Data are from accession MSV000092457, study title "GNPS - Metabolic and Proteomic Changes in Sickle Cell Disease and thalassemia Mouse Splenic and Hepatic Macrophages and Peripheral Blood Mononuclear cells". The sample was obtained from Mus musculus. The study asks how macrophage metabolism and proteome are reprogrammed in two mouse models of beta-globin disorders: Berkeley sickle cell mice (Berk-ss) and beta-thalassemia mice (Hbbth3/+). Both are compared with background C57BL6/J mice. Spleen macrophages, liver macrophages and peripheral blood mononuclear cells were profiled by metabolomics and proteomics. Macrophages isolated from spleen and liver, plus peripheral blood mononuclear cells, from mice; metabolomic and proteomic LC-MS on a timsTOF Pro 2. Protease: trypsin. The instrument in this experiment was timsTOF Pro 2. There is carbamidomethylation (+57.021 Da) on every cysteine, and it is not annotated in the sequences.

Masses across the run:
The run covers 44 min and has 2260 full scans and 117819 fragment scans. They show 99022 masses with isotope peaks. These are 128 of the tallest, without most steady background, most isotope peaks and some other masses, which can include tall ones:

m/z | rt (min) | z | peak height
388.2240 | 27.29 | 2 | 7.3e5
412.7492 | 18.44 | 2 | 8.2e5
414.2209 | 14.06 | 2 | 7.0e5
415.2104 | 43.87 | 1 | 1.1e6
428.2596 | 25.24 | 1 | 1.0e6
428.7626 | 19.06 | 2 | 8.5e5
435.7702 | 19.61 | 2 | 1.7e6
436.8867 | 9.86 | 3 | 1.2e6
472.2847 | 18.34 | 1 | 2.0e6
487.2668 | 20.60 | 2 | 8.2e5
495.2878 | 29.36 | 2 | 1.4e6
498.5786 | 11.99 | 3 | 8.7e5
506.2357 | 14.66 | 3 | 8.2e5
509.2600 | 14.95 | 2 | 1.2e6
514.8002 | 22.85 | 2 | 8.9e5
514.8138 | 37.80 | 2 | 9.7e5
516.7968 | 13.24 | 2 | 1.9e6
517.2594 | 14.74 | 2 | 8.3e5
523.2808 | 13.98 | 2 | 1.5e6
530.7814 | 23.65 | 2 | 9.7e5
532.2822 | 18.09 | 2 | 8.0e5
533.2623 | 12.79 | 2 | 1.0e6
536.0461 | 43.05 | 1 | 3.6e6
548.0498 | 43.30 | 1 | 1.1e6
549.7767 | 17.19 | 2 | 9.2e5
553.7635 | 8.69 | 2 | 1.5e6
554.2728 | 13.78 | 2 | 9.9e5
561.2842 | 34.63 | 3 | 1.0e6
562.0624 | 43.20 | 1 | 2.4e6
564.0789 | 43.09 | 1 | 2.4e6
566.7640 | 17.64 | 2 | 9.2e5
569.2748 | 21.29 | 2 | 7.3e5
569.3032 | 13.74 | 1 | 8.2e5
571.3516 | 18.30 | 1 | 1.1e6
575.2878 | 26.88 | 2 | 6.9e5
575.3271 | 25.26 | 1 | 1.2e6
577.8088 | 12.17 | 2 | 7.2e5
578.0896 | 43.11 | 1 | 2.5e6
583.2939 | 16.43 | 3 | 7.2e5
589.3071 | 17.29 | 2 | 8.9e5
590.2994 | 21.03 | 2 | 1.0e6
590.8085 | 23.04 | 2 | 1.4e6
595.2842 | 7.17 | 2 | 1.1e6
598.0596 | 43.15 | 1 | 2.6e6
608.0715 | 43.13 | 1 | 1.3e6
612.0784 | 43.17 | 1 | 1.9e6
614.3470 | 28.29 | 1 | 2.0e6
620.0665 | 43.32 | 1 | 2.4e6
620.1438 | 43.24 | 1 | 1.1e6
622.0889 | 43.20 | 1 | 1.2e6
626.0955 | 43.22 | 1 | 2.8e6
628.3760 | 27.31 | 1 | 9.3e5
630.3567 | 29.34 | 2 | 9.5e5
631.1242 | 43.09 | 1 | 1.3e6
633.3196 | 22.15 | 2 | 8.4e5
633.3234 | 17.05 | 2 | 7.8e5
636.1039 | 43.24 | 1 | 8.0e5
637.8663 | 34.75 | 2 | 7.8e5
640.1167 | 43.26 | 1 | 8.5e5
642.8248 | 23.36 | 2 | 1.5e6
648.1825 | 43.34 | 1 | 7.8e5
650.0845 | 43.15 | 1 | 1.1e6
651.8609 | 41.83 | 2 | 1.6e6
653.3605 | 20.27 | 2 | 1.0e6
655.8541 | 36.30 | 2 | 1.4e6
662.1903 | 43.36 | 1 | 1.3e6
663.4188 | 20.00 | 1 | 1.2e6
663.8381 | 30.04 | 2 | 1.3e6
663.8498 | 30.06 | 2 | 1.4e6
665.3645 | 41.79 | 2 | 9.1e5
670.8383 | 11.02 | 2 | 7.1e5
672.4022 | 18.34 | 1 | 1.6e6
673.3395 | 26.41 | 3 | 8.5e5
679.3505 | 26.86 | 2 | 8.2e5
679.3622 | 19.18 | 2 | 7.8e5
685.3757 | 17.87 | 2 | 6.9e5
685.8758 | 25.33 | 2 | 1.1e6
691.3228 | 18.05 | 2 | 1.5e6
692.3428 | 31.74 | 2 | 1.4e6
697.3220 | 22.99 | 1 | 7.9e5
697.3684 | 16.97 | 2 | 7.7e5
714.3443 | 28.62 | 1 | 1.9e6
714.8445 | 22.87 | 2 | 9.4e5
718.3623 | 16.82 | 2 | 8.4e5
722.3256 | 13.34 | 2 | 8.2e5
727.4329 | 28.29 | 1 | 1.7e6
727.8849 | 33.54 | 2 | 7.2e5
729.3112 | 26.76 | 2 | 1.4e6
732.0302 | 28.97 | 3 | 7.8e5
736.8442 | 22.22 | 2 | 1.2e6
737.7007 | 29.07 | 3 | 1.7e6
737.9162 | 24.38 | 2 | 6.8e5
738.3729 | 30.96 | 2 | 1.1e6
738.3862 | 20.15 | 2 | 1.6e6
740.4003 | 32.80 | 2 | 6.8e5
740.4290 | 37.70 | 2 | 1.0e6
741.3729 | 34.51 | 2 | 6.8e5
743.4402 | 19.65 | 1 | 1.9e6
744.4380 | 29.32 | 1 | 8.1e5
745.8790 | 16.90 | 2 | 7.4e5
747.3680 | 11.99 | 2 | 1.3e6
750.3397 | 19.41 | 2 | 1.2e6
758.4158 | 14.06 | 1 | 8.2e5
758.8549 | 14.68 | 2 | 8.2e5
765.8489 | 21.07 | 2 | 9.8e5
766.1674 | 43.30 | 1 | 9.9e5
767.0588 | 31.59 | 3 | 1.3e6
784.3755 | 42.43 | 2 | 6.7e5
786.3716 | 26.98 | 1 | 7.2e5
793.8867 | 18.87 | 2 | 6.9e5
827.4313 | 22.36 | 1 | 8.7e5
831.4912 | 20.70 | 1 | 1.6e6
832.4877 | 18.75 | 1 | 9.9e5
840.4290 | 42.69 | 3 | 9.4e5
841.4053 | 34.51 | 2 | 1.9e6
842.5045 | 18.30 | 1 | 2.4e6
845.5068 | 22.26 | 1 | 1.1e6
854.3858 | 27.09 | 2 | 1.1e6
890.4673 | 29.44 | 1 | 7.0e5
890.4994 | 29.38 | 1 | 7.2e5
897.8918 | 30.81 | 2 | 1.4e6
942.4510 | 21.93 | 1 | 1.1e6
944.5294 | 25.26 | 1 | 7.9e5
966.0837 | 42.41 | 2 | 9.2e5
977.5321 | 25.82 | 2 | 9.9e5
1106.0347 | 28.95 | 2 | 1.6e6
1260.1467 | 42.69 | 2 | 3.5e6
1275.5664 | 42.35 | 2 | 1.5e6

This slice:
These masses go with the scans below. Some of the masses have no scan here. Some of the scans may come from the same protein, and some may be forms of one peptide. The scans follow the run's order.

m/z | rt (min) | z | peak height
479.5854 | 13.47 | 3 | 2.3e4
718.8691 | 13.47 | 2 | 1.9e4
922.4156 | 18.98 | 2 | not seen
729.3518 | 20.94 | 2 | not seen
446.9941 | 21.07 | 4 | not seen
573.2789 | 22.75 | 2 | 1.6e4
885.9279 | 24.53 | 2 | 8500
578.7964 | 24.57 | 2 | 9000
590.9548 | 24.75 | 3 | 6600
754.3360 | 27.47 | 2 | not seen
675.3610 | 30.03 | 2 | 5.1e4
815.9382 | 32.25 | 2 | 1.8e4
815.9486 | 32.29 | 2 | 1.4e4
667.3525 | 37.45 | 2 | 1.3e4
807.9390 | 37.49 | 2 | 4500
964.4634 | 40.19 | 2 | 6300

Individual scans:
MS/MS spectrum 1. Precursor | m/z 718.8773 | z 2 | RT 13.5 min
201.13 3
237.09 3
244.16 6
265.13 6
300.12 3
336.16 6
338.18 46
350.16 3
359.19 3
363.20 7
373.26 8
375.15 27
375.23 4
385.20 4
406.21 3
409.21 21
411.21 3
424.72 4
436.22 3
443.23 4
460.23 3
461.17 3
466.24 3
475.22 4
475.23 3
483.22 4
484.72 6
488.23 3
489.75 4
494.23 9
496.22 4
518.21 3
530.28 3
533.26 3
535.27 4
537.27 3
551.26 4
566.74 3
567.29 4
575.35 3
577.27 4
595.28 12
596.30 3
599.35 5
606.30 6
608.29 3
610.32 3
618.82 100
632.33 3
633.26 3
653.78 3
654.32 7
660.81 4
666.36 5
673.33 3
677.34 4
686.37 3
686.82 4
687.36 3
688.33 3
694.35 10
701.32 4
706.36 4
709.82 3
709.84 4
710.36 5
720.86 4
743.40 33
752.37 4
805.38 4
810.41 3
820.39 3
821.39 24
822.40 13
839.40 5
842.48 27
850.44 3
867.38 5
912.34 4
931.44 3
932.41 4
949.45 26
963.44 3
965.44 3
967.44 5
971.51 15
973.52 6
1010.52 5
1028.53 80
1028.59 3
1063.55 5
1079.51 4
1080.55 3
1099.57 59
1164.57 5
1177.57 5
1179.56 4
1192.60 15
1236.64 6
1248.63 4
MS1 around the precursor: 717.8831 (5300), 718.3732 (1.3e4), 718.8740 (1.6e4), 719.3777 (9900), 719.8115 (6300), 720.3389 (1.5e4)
Fragment ions: y12(2+) (618.82) | y10 (1028.53) | y11 (1099.57) | b3 (338.18) | y7 (743.40) | y8 (842.48) | b4 (409.21) | y9 (971.51) | b6 (595.28) | b7 (694.35) | y3 (373.26) | y7-18(2+) (363.20) | y12 (1236.64) | y5 (599.35) | parent-17(2+) (710.36) | y10-18 (1010.52) | b6-18 (577.27) | a6 (567.29) | b5 (466.24) | b2 (201.13) | b9-18 (820.39) | y6 (686.37) | y12-17(2+) (610.32)
Candidate: TVHAGEVGSPEVVR [almost certain, 99%]
From: Adenosine deaminase (Ada, P03958)

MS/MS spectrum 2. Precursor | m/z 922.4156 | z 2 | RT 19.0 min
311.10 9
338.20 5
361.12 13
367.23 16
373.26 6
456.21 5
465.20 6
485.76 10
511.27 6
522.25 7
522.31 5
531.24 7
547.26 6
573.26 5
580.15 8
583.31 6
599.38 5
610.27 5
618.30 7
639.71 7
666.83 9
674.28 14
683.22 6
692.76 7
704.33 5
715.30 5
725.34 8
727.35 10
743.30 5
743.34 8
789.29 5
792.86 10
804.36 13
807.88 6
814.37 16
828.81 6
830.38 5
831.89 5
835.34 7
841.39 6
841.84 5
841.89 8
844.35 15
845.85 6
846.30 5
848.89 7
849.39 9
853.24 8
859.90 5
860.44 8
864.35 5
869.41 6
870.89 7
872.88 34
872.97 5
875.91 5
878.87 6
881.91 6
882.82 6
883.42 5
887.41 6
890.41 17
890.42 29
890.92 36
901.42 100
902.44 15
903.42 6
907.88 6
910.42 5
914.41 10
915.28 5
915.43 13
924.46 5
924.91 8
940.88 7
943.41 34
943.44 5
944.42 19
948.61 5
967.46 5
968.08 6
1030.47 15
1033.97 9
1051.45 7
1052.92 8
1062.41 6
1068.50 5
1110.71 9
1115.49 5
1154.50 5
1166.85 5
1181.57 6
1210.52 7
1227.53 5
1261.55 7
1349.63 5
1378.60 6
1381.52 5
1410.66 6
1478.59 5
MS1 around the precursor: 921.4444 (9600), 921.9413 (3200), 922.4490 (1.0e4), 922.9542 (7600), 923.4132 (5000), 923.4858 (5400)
Fragment ions: y8 (901.42) | b9 (943.41) | y16(2+) (872.88) | b8 (814.37) | b4 (367.23) | y9 (1030.47) | y7 (804.36) | int CAE (361.12) | b7 (743.34) | y5 (618.30) | y11 (1261.55) | b6 (583.31) | y4 (547.26) | y8-18 (883.42) | y16-17(2+) (864.35)
Candidate: VPGLTDCAEPGEAPQM[Oxidation]R [almost certain, 99%]
From: Protein unc-13 homolog D (Unc13d, B2RUP2)

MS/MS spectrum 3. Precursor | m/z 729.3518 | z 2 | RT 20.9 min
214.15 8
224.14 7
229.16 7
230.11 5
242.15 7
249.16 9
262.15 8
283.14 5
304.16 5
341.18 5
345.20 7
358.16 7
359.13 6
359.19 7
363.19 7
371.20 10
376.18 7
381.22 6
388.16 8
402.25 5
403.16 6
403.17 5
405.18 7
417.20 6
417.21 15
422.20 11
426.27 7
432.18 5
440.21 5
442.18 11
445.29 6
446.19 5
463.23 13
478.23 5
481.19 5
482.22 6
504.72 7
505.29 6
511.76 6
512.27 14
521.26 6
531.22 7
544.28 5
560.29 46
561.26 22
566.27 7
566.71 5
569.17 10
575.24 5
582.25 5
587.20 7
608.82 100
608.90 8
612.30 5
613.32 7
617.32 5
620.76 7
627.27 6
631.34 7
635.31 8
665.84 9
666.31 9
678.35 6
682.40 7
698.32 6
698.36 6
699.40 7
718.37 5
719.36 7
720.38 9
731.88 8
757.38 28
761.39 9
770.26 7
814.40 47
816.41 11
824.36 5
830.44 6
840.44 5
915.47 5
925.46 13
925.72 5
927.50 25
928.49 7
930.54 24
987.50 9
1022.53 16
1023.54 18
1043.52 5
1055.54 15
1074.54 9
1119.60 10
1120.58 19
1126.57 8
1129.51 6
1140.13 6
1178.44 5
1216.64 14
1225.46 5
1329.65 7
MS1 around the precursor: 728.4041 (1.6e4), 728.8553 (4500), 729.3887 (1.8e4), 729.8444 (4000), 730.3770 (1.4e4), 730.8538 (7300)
Fragment ions: y8 (814.40) | y7 (757.38) | y9 (927.50) | y5 (561.26) | y10 (1055.54) | y2 (262.15) | b4 (531.22) | b5-17 (627.27) | b3 (403.17)
Candidate: ELCQLGPVPSDSR [almost certain, 99%]
From: Protein unc-13 homolog D (Unc13d, B2RUP2)

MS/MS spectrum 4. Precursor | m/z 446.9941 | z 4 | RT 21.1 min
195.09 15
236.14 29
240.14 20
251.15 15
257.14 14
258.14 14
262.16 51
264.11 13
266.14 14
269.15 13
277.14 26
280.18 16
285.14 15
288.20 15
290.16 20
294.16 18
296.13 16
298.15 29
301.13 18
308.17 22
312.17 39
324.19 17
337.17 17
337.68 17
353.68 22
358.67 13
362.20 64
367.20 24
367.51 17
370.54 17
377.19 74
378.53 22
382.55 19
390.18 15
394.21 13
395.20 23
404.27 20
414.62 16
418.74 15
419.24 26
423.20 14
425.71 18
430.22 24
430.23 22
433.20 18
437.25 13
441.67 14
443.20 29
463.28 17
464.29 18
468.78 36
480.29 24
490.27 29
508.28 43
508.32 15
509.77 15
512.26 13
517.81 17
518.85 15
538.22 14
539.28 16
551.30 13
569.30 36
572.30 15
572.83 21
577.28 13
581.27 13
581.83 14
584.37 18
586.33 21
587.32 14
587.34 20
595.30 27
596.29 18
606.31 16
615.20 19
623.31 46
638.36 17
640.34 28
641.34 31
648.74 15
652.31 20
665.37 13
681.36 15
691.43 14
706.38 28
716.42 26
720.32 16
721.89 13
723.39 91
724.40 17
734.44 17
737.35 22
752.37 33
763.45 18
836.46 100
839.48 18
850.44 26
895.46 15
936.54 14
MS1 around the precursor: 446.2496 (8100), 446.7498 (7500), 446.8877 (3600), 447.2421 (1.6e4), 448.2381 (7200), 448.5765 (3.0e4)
Fragment ions: y7 (836.46) | y6 (723.39) | b4-18 (377.19) | y6(2+) (362.20) | b6 (623.31) | b5 (508.28) | y5-17 (569.30) | b5-18 (490.27) | b8 (850.44) | a5 (480.29) | b4 (395.20) | b3 (308.17) | y4 (430.23) | y6-17(2+) (353.68) | y10-18(2+) (572.83) | y5 (586.33) | b3-18 (290.16) | y9(2+) (517.81) | a3 (280.18) | b2 (195.09) | y7(2+) (418.74) | y2-18 (258.14) | y10(2+) (581.83)
Candidate: HGLSLDQVVLHRPGEK [almost certain, 99%]
From: Regulator of G-protein signaling 14 (Rgs14, P97492)

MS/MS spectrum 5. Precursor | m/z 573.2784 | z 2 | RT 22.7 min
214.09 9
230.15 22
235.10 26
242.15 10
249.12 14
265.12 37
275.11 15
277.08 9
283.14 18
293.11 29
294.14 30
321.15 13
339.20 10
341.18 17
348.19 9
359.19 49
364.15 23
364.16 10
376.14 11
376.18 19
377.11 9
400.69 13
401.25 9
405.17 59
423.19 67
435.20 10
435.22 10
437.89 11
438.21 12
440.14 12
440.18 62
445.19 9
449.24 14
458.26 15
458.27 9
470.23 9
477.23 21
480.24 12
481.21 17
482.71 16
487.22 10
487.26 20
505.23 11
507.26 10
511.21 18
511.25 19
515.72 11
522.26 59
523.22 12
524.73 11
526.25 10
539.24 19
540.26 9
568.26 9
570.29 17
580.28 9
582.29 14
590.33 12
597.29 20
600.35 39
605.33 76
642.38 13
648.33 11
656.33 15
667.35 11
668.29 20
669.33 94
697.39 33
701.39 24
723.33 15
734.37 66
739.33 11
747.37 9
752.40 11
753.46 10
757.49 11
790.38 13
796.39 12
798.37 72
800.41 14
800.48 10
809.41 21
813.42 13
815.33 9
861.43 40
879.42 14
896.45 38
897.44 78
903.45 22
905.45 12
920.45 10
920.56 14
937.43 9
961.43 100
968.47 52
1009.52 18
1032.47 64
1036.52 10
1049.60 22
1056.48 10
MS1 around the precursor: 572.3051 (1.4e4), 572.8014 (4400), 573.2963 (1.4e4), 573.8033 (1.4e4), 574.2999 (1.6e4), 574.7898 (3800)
Fragment ions: y7 (961.43) | y5 (669.33) | y5-64 (605.33) | y6 (798.37) | y3 (423.19) | y6-64 (734.37) | y8 (1032.47) | int YEF (440.18) | y4 (522.26) | y3-18 (405.17) | y8-64 (968.47) | y2 (294.14) | int AYE (364.15) | y2-64 (230.15) | b4 (477.23) | int EFV (376.18) | int YEFV (539.24) | int AYEF (511.21) | y7(2+) (481.21) | y4-64 (458.26) | a4 (449.24) | int FVEM[Oxidation] (523.22) | y4-17 (505.23) | b3 (348.19)
Candidate: IAYEFVEM[Oxidation]K [almost certain, 99%]
From: Adenosine deaminase (Ada, P03958)

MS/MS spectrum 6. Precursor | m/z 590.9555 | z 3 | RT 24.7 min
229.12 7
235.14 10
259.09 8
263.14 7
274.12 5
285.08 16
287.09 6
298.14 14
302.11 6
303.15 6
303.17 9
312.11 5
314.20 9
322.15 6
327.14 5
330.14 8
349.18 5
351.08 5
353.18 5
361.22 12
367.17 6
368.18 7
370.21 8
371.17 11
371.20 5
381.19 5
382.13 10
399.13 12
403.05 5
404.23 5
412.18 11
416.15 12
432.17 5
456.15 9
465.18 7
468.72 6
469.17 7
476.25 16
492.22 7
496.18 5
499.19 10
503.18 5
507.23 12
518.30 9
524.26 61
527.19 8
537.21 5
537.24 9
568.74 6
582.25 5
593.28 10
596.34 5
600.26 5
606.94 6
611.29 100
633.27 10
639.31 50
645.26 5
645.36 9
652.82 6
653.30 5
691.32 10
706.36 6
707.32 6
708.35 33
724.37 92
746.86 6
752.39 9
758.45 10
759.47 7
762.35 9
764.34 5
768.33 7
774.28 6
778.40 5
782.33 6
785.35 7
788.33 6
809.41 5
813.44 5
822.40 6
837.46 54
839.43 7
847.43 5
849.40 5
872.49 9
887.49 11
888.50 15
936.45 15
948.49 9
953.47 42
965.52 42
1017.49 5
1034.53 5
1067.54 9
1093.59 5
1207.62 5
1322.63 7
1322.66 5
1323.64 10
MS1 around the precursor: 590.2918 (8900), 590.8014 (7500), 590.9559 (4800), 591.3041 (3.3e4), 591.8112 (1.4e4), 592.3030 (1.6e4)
Fragment ions: y5 (611.29) | y6 (724.37) | y4 (524.26) | y7 (837.46) | y8 (965.52) | y4-17 (507.23) | int NGAQ (371.17) | y12 M+1 (1323.64) | y5-18 (593.28) | a2 (235.14) | y8-17 (948.49) | int GAQI (370.21) | int YWD (465.18) | b2 (263.14) | y12 (1322.63) | y6-18 (706.36) | int SPH (322.15) | y12-18(2+) (652.82) | b7-18 (788.33) | y11 (1207.62) | y12-17(2+) (653.30) | y10 (1093.59)
Candidate: VYWDNGAQIISPHDR [almost certain, 99%]
From: Phosphopentomutase (Pgm2, Q7TSV4)
Probable second peptide in the scan: DINSLYDVSR/2 at m/z 591.29, with y3 (361.22) | y4 (476.25) | y5 (639.31) | y6 (752.39) | y8 (953.47)

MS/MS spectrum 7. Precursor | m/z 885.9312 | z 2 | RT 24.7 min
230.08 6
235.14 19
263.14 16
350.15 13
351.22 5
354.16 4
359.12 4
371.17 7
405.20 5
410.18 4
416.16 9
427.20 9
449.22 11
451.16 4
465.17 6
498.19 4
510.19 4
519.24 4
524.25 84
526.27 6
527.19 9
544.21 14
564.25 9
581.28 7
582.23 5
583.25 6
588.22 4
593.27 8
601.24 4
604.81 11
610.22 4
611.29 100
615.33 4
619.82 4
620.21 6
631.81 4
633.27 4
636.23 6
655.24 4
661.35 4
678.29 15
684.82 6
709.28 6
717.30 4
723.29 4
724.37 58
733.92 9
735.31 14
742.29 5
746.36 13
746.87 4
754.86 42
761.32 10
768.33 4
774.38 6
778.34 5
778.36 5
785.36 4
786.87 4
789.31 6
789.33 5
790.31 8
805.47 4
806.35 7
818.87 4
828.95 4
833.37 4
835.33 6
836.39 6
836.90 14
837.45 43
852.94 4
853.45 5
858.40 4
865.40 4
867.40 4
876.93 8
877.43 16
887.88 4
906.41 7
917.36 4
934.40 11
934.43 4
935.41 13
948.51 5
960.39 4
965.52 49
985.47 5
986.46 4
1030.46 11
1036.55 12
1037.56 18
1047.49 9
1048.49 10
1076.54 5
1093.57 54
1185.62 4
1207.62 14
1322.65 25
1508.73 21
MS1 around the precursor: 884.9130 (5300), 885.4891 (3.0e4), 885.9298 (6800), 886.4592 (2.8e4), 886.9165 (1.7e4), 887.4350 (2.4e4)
Same neutral mass as scan 6, at another charge and at about the same time. Recurring here: scan 6's y4, y5, y6, y7, y8, y10, y11 and y12.
Fragment ions: y5 (611.29) | y4 (524.25) | y6 (724.37) | y10 (1093.57) | y8 (965.52) | y7 (837.45) | y13(2+) (754.86) | y12 (1322.65) | y13 (1508.73) | a2 (235.14) | parent-17(2+) (877.43) | b2 (263.14) | b5 (678.29) | b6 (735.31) | y11 (1207.62) | int YW (350.15) | y13-17(2+) (746.36) | y9 (1036.55) | b9-17 (1030.46) | b3 (449.22) | b8 (934.40) | b9 M+1 (1048.49) | y3 (427.20) | b4 (564.25) | b9 (1047.49) | int WDN (416.16) | parent-18(2+) (876.93) | y5-18 (593.27) | int NGAQ (371.17) | a8 (906.41) | b7 (806.35) | y14(2+) (836.39) | b7-17 (789.31) | int DN (230.08) | a7 (778.36) | y10-17 (1076.54) | y3-17 (410.18) | b6-18 (717.30) | b8-17 (917.36)
Candidate: VYWDNGAQIISPHDR [almost certain, 99%]
From: Phosphopentomutase (Pgm2, Q7TSV4)

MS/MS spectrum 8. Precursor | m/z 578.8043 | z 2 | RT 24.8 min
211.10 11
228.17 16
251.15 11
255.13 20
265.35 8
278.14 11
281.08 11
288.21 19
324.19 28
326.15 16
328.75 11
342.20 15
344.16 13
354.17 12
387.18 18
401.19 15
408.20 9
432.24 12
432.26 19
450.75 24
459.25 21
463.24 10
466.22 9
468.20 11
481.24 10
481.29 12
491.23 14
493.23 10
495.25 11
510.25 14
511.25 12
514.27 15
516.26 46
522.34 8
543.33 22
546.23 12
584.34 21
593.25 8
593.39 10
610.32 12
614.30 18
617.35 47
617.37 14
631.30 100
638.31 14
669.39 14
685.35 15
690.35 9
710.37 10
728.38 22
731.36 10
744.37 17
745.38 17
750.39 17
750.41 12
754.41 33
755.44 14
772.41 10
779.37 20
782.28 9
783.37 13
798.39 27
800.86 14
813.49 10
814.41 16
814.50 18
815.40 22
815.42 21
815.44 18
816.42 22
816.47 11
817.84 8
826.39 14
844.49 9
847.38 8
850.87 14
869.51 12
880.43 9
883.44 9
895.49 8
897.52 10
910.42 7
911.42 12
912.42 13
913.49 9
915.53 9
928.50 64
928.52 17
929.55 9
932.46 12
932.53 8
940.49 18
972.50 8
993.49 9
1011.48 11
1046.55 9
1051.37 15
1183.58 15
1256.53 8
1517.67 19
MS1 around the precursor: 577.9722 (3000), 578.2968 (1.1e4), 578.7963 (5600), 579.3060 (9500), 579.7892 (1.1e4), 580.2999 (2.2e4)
Fragment ions: y5 (631.30) | y8 (928.50) | y4 (516.26) | b3-18 (324.19) | y7-17 (798.39) | y3 (459.25) | y7 (815.42) | y6 (744.37) | b3 (342.20) | b2-18 (211.10)
Candidate: EVLALDGFHR [almost certain, 99%]
From: Protein unc-13 homolog D (Unc13d, B2RUP2)

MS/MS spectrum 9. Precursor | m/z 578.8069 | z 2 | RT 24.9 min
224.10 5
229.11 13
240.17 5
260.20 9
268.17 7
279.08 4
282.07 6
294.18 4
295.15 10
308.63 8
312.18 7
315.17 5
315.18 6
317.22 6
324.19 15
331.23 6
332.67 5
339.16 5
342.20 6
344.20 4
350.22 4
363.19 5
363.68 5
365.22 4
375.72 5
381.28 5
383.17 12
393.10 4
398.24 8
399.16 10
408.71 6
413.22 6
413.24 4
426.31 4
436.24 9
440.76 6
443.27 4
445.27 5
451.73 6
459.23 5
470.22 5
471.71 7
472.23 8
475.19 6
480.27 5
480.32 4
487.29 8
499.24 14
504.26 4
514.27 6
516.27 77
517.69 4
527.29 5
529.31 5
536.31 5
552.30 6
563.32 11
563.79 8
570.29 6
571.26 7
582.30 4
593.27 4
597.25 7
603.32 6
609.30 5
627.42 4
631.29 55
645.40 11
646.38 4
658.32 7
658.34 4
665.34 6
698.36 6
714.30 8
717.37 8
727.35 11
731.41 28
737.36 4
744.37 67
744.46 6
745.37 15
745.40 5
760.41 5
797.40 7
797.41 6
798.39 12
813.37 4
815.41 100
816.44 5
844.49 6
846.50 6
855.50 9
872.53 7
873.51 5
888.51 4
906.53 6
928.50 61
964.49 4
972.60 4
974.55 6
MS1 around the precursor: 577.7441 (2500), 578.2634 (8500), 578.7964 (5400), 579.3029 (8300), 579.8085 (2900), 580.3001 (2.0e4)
The same precursor as scan 8 and at about the same time. Shared peaks include scan 8's b3, y4, y5, y6, y7 and y8.
Fragment ions: y7 (815.41) | y4 (516.27) | y6 (744.37) | y8 (928.50) | y5 (631.29) | b3-18 (324.19) | y4-17 (499.24) | b2 (229.11) | y7-17 (798.39) | y6-17 (727.35) | y2-17 (295.15) | y7-18 (797.40) | y2 (312.18) | b3 (342.20) | parent-17(2+) (570.29) | b7 (698.36) | y6-18(2+) (363.68) | b4 (413.24) | b9-18 (964.49)
Candidate: EVLALDGFHR [almost certain, 99%]
From: Protein unc-13 homolog D (Unc13d, B2RUP2)

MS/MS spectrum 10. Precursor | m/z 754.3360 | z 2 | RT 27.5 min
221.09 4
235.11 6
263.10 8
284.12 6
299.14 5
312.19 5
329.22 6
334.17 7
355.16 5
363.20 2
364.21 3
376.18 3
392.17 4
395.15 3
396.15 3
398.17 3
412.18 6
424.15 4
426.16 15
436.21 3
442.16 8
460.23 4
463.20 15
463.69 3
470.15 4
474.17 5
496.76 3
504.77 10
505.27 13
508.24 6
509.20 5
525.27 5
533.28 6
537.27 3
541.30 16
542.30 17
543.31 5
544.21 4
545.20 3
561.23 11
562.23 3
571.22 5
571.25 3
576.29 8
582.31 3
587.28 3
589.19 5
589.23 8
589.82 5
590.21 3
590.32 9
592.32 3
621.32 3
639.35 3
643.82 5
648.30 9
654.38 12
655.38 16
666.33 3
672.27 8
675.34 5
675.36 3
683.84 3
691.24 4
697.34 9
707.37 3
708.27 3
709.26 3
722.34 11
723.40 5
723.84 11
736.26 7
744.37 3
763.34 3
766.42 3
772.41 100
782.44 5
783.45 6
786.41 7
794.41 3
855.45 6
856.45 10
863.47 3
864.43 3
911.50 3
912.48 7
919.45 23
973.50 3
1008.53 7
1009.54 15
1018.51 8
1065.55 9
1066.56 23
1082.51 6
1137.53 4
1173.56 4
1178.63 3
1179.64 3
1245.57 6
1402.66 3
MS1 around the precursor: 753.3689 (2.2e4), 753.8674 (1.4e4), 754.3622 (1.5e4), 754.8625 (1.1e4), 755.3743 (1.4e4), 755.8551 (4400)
Fragment ions: y7 (772.41) | y8 (919.45) | y4 (463.20) | b3 (426.16) | a4 (561.23) | int DYY (442.16) | b4 (589.23) | y9-64 (1018.51) | b2 (263.10) | y5 (576.29) | b5-64 (672.27) | b5 (736.26) | y9 (1082.51) | y8-64 (855.45) | a2 (235.11) | y10 (1245.57) | int DYYM[Oxidation] (589.19) | int YYM[Oxidation] (474.17) | b4-18 (571.22) | y8(2+) (460.23) | y3 (392.17) | y6 (675.36) | a5 (708.27) | a3 (398.17)
Candidate: FDYYM[Oxidation]PVIAGCR [almost certain, 99%]
From: Adenosine deaminase (Ada, P03958)

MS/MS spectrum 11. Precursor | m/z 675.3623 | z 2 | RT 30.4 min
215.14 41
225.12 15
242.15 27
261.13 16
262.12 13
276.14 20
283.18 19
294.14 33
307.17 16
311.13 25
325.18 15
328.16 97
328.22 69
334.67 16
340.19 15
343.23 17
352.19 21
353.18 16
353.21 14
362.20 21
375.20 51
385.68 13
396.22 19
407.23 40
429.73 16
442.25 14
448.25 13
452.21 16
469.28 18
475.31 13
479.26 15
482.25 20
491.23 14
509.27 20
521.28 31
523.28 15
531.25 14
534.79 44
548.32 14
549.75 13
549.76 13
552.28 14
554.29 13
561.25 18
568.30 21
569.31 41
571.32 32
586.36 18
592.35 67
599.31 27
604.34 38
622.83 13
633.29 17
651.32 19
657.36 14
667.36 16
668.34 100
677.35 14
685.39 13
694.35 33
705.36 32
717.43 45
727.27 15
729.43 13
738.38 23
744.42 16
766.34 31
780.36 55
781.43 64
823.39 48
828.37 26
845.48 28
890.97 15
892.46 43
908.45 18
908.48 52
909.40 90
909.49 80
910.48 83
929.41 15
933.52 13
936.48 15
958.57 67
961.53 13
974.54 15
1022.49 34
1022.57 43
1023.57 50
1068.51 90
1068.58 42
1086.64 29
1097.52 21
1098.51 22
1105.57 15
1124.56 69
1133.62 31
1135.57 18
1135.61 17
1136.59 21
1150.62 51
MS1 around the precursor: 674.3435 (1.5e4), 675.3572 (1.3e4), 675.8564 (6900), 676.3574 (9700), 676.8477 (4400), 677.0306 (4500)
Fragment ions: y5 (668.34) | b3 (328.16) | y7 M+1 (910.48) | y7 (909.49) | y8-64 (958.57) | y6 (781.43) | y9 (1150.62) | int IFN (375.20) | y8 M+1 (1023.57) | y6-64 (717.43) | y8 (1022.57) | y7-17 (892.46) | b5 (569.31) | y3 (407.23) | y5-64 (604.34) | y2 (294.14) | y4 (521.28) | y9-17 (1133.62) | y9-64 (1086.64) | y7-64 (845.48) | b3-17 (311.13) | y2-18 (276.14) | y5-17 (651.32) | y3-64 (343.23) | y5(2+) (334.67) | b5-17 (552.28)
Candidate: AQQLQIFNLM[Oxidation]K [almost certain, 99%]
From: Regulator of G-protein signaling 14 (Rgs14, P97492)

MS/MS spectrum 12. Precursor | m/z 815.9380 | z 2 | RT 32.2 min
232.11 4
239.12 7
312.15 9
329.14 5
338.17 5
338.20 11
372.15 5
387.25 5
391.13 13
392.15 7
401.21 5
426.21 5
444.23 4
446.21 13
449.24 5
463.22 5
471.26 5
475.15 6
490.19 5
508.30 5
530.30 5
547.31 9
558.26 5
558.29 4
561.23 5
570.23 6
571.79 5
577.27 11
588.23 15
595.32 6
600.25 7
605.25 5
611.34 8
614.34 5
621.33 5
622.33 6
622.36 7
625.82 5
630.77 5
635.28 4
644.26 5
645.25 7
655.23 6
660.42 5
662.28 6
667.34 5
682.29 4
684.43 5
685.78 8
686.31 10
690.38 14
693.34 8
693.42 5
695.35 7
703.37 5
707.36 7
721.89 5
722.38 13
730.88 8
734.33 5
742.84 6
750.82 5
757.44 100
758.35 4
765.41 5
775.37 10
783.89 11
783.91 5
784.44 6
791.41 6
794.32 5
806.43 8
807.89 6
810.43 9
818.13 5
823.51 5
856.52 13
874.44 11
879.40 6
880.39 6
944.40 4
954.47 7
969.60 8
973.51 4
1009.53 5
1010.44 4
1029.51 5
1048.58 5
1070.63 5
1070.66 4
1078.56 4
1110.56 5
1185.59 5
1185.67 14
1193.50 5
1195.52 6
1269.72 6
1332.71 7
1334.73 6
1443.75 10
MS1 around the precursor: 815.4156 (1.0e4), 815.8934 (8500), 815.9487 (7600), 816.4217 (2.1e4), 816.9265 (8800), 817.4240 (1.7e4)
Fragment ions: y7 (757.44) | y11 (1185.67) | b4 (446.21) | int QM[Oxidation]D (391.13) | y8 (856.52) | y13-17(2+) (722.38) | b8 (874.44) | b7 (775.37) | y13-17 (1443.75) | b8-64 (810.43) | y5 (547.31) | int PLGELT (611.34) | y13(2+) (730.88) | y9 (969.60) | y12 (1332.71) | b6-17 (645.25) | b9-17 (954.47) | b6 (662.28) | b6-18 (644.26) | b5 (561.23) | y13-18(2+) (721.89) | b7-17 (758.35) | y10 (1070.66)
Candidate: AVQM[Oxidation]DTLVPLGELTK [almost certain, 99%]
From: Protein unc-13 homolog D (Unc13d, B2RUP2)

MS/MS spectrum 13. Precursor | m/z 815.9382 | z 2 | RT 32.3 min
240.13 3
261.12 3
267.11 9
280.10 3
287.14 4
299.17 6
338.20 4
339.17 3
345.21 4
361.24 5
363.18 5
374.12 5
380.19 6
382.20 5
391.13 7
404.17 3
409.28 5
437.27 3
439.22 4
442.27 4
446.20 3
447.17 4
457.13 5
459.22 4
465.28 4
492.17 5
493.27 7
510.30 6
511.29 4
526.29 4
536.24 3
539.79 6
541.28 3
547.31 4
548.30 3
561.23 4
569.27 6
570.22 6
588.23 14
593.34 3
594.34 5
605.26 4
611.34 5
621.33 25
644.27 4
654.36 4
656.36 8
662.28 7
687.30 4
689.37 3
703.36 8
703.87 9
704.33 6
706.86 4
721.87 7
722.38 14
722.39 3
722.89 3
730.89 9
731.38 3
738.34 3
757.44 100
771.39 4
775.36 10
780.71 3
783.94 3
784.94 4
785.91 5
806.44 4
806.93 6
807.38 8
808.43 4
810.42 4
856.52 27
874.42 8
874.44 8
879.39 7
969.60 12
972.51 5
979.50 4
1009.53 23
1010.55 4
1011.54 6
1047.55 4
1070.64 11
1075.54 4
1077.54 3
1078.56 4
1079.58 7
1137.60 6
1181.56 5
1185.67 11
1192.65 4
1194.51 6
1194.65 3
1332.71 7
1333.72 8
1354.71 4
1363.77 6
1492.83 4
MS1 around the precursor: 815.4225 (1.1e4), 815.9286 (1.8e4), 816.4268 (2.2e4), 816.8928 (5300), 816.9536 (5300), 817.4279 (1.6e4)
Same precursor as scan 12 and at about the same time. Recurring here: scan 12's y5, y7, y8, y9, y10, y11, y12 and y13(2+).
Fragment ions: y7 (757.44) | y8 (856.52) | y13-17(2+) (722.38) | y9 (969.60) | y10 (1070.64) | y11 (1185.67) | b7 (775.36) | y13(2+) (730.89) | y12 M+1 (1333.72) | b8 (874.44) | y13-18(2+) (721.87) | b6 (662.28) | int QM[Oxidation]D (391.13) | y12 (1332.71) | parent-18(2+) (806.93) | b3 (299.17) | int QM[Oxidation]DT (492.17) | y3 (361.24) | y5 (547.31) | b6-18 (644.27) | b5 (561.23) | y11(2+) (593.34) | b4 (446.20)
Candidate: AVQM[Oxidation]DTLVPLGELTK [almost certain, 99%]
From: Protein unc-13 homolog D (Unc13d, B2RUP2)
Probable second peptide in the scan: HELLQPFNVLYEK/2 at m/z 815.44, with b2 (267.11) | b3 (380.19) | y3 (439.22) | b4 (493.27) | b5 (621.33) | b8 (979.50) | y8 (1009.53) | b9 (1078.56) | b11 (1354.71) | y11 (1363.77)

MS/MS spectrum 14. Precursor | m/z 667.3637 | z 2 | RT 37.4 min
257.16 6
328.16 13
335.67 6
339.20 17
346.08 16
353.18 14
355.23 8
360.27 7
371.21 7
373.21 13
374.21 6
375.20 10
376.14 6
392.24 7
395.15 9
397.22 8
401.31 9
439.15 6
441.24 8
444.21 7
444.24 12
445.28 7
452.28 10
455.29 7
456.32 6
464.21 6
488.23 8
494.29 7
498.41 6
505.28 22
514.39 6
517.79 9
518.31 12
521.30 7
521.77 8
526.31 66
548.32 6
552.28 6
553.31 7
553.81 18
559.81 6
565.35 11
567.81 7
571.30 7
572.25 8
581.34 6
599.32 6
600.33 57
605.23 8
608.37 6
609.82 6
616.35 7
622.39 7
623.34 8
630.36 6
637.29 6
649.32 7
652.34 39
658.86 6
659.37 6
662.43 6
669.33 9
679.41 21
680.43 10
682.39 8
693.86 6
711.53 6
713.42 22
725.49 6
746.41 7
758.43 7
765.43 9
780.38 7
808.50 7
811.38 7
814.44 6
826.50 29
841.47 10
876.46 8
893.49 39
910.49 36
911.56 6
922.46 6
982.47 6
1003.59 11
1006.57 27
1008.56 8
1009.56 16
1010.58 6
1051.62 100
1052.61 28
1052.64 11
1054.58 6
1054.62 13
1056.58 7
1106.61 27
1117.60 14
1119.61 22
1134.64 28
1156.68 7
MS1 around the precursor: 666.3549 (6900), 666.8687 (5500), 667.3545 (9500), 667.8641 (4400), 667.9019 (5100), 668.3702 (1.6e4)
Compared with scan 11, this peptide measures about 16.00 Da lighter. The peaks in common include that scan's b3. Shifted by that mass: scan 11's y4 to 505.28, y5 to 652.34, y6 to 765.43, y7 to 893.49, y8 to 1006.57.
Fragment ions: y7 (893.49) | y5 (652.34) | y9 (1134.64) | y8 (1006.57) | y4 (505.28) | y9-17 (1117.60) | b3 (328.16) | int IFN (375.20) | y6 (765.43) | int LQI (355.23) | b6 (682.39) | y7-17 (876.46) | b4 (441.24) | y10-17(2+) (623.34) | b9 (1056.58) | y9(2+) (567.81) | parent-17(2+) (658.86) | y3-17 (374.21) | b5-17 (552.28)
Candidate: AQQLQIFNLMK [almost certain, 99%]
From: Regulator of G-protein signaling 14 (Rgs14, P97492)
Probable second peptide in the scan: GLIPQLIGVAPEK/2 at m/z 667.90, with y4 (444.24) | y6 (600.33) | b6 (622.39) | y8 (826.50) | y10 (1051.62)

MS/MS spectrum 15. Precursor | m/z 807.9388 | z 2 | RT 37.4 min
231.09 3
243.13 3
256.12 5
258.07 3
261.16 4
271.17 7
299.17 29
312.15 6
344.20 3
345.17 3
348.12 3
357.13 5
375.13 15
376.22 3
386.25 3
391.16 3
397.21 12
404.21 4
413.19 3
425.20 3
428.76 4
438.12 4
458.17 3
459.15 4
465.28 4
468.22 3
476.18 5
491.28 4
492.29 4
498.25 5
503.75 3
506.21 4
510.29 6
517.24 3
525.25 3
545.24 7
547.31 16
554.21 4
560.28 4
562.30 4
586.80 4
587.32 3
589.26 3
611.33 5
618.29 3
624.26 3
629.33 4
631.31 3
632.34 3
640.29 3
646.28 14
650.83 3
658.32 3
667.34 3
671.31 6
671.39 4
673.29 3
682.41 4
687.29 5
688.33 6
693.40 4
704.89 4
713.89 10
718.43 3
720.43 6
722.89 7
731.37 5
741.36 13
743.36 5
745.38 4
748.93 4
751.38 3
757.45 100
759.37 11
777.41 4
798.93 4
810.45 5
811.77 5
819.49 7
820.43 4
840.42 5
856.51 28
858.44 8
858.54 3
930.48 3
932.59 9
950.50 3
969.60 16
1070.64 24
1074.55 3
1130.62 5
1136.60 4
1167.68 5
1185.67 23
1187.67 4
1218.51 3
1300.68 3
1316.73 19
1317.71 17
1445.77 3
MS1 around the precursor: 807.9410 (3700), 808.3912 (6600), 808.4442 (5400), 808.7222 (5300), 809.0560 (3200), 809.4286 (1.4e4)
Against scan 12, this peptide measures about 16.00 Da lighter. Shared peaks include that scan's y5, y7, y8, y9, y10 and y11. Moved by the same mass, divided by the ion's charge: scan 12's b5 to 545.24, b6 to 646.28, b7 to 759.37, b8 to 858.44, y13(2+) to 722.89.
Fragment ions: y7 (757.45) | b3 (299.17) | y8 (856.51) | y10 (1070.64) | y11 (1185.67) | y5 (547.31) | y9 (969.60) | int QMD (375.13) | b6 (646.28) | b7-18 (741.36) | int PLGE (397.21) | b7 (759.37) | y13-18(2+) (713.89) | b8 (858.44) | a3 (271.17) | y13(2+) (722.89) | b5 (545.24) | a7 (731.37) | int QMDT (476.18) | parent-18(2+) (798.93) | y8(2+) (428.76) | b4-17 (413.19) | a6 (618.29) | a5 (517.24) | int MDT (348.12)
Candidate: AVQMDTLVPLGELTK [almost certain, 99%]
From: Protein unc-13 homolog D (Unc13d, B2RUP2)

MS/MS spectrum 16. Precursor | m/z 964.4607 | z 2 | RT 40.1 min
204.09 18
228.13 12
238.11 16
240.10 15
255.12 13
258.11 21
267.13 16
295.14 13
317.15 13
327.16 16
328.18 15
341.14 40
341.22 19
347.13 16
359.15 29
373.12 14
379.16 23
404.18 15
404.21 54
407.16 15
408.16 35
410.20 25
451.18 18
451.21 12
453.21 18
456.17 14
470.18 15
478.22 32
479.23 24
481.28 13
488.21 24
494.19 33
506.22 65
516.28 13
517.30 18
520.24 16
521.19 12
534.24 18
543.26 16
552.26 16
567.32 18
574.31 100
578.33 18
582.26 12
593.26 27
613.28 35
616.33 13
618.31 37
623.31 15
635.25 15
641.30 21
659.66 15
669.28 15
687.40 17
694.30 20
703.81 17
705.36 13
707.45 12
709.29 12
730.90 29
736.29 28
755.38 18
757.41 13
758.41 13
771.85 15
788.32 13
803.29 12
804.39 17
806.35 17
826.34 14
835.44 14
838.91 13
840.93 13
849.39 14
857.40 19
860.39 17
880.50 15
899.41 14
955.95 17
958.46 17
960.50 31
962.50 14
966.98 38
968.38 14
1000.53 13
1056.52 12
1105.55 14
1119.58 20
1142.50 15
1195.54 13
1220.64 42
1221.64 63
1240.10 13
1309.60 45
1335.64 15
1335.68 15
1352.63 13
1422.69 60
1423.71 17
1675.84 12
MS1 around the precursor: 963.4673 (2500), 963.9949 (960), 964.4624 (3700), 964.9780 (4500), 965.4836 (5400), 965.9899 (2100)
Fragment ions: y5 (574.31) | b5 (506.22) | y10 M+1 (1221.64) | y12 (1422.69) | y3 (404.21) | y10 (1220.64) | b4-18 (341.14) | b4 (359.15) | b6 (593.26) | b5-18 (488.21) | int SGFS (379.16) | y15(2+) (857.40) | int PYCL (534.24) | y4 (517.30) | parent-17(2+) (955.95) | y6 (687.40) | y11 (1335.68) | int GFSD (407.16) | b9 (968.38)
Candidate: DVSGFSDPYCLLGIEQK [almost certain, 99%]
From: Protein unc-13 homolog D (Unc13d, B2RUP2)

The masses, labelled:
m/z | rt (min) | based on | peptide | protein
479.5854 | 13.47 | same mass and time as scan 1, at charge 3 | TVHAGEVGSPEVVR | Ada
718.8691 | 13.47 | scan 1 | TVHAGEVGSPEVVR | Ada
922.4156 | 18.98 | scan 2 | VPGLTDCAEPGEAPQM[Oxidation]R | Unc13d
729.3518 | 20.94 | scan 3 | ELCQLGPVPSDSR | Unc13d
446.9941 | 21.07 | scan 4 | HGLSLDQVVLHRPGEK | Rgs14
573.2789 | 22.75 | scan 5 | IAYEFVEM[Oxidation]K | Ada
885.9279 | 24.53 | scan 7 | VYWDNGAQIISPHDR | Pgm2
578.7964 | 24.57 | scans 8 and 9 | EVLALDGFHR | Unc13d
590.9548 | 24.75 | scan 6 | VYWDNGAQIISPHDR | Pgm2
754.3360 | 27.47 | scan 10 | FDYYM[Oxidation]PVIAGCR | Ada
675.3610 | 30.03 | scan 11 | AQQLQIFNLM[Oxidation]K | Rgs14
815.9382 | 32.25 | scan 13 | AVQM[Oxidation]DTLVPLGELTK | Unc13d
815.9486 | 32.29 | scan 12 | AVQM[Oxidation]DTLVPLGELTK | Unc13d
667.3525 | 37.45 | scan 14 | AQQLQIFNLMK | Rgs14
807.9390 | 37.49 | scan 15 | AVQMDTLVPLGELTK | Unc13d
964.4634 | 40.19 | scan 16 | DVSGFSDPYCLLGIEQK | Unc13d

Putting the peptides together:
- Scans 1, 5 and 10: 3 peptides of Adenosine deaminase (Ada, P03958). These scans cover residues 65-76, 82-90 and 212-225 of its 352 residues.
- Scans 2, 3, 8, 9, 12, 13, 15 and 16: 5 peptides of Protein unc-13 homolog D (Unc13d, B2RUP2). These scans cover residues 126-142, 564-586, 610-624 and 1024-1040 of its 1085 residues.
- Scans 4, 11 and 14: 2 peptides of Regulator of G-protein signaling 14 (Rgs14, P97492). These scans cover residues 157-167 and 409-424 of its 547 residues.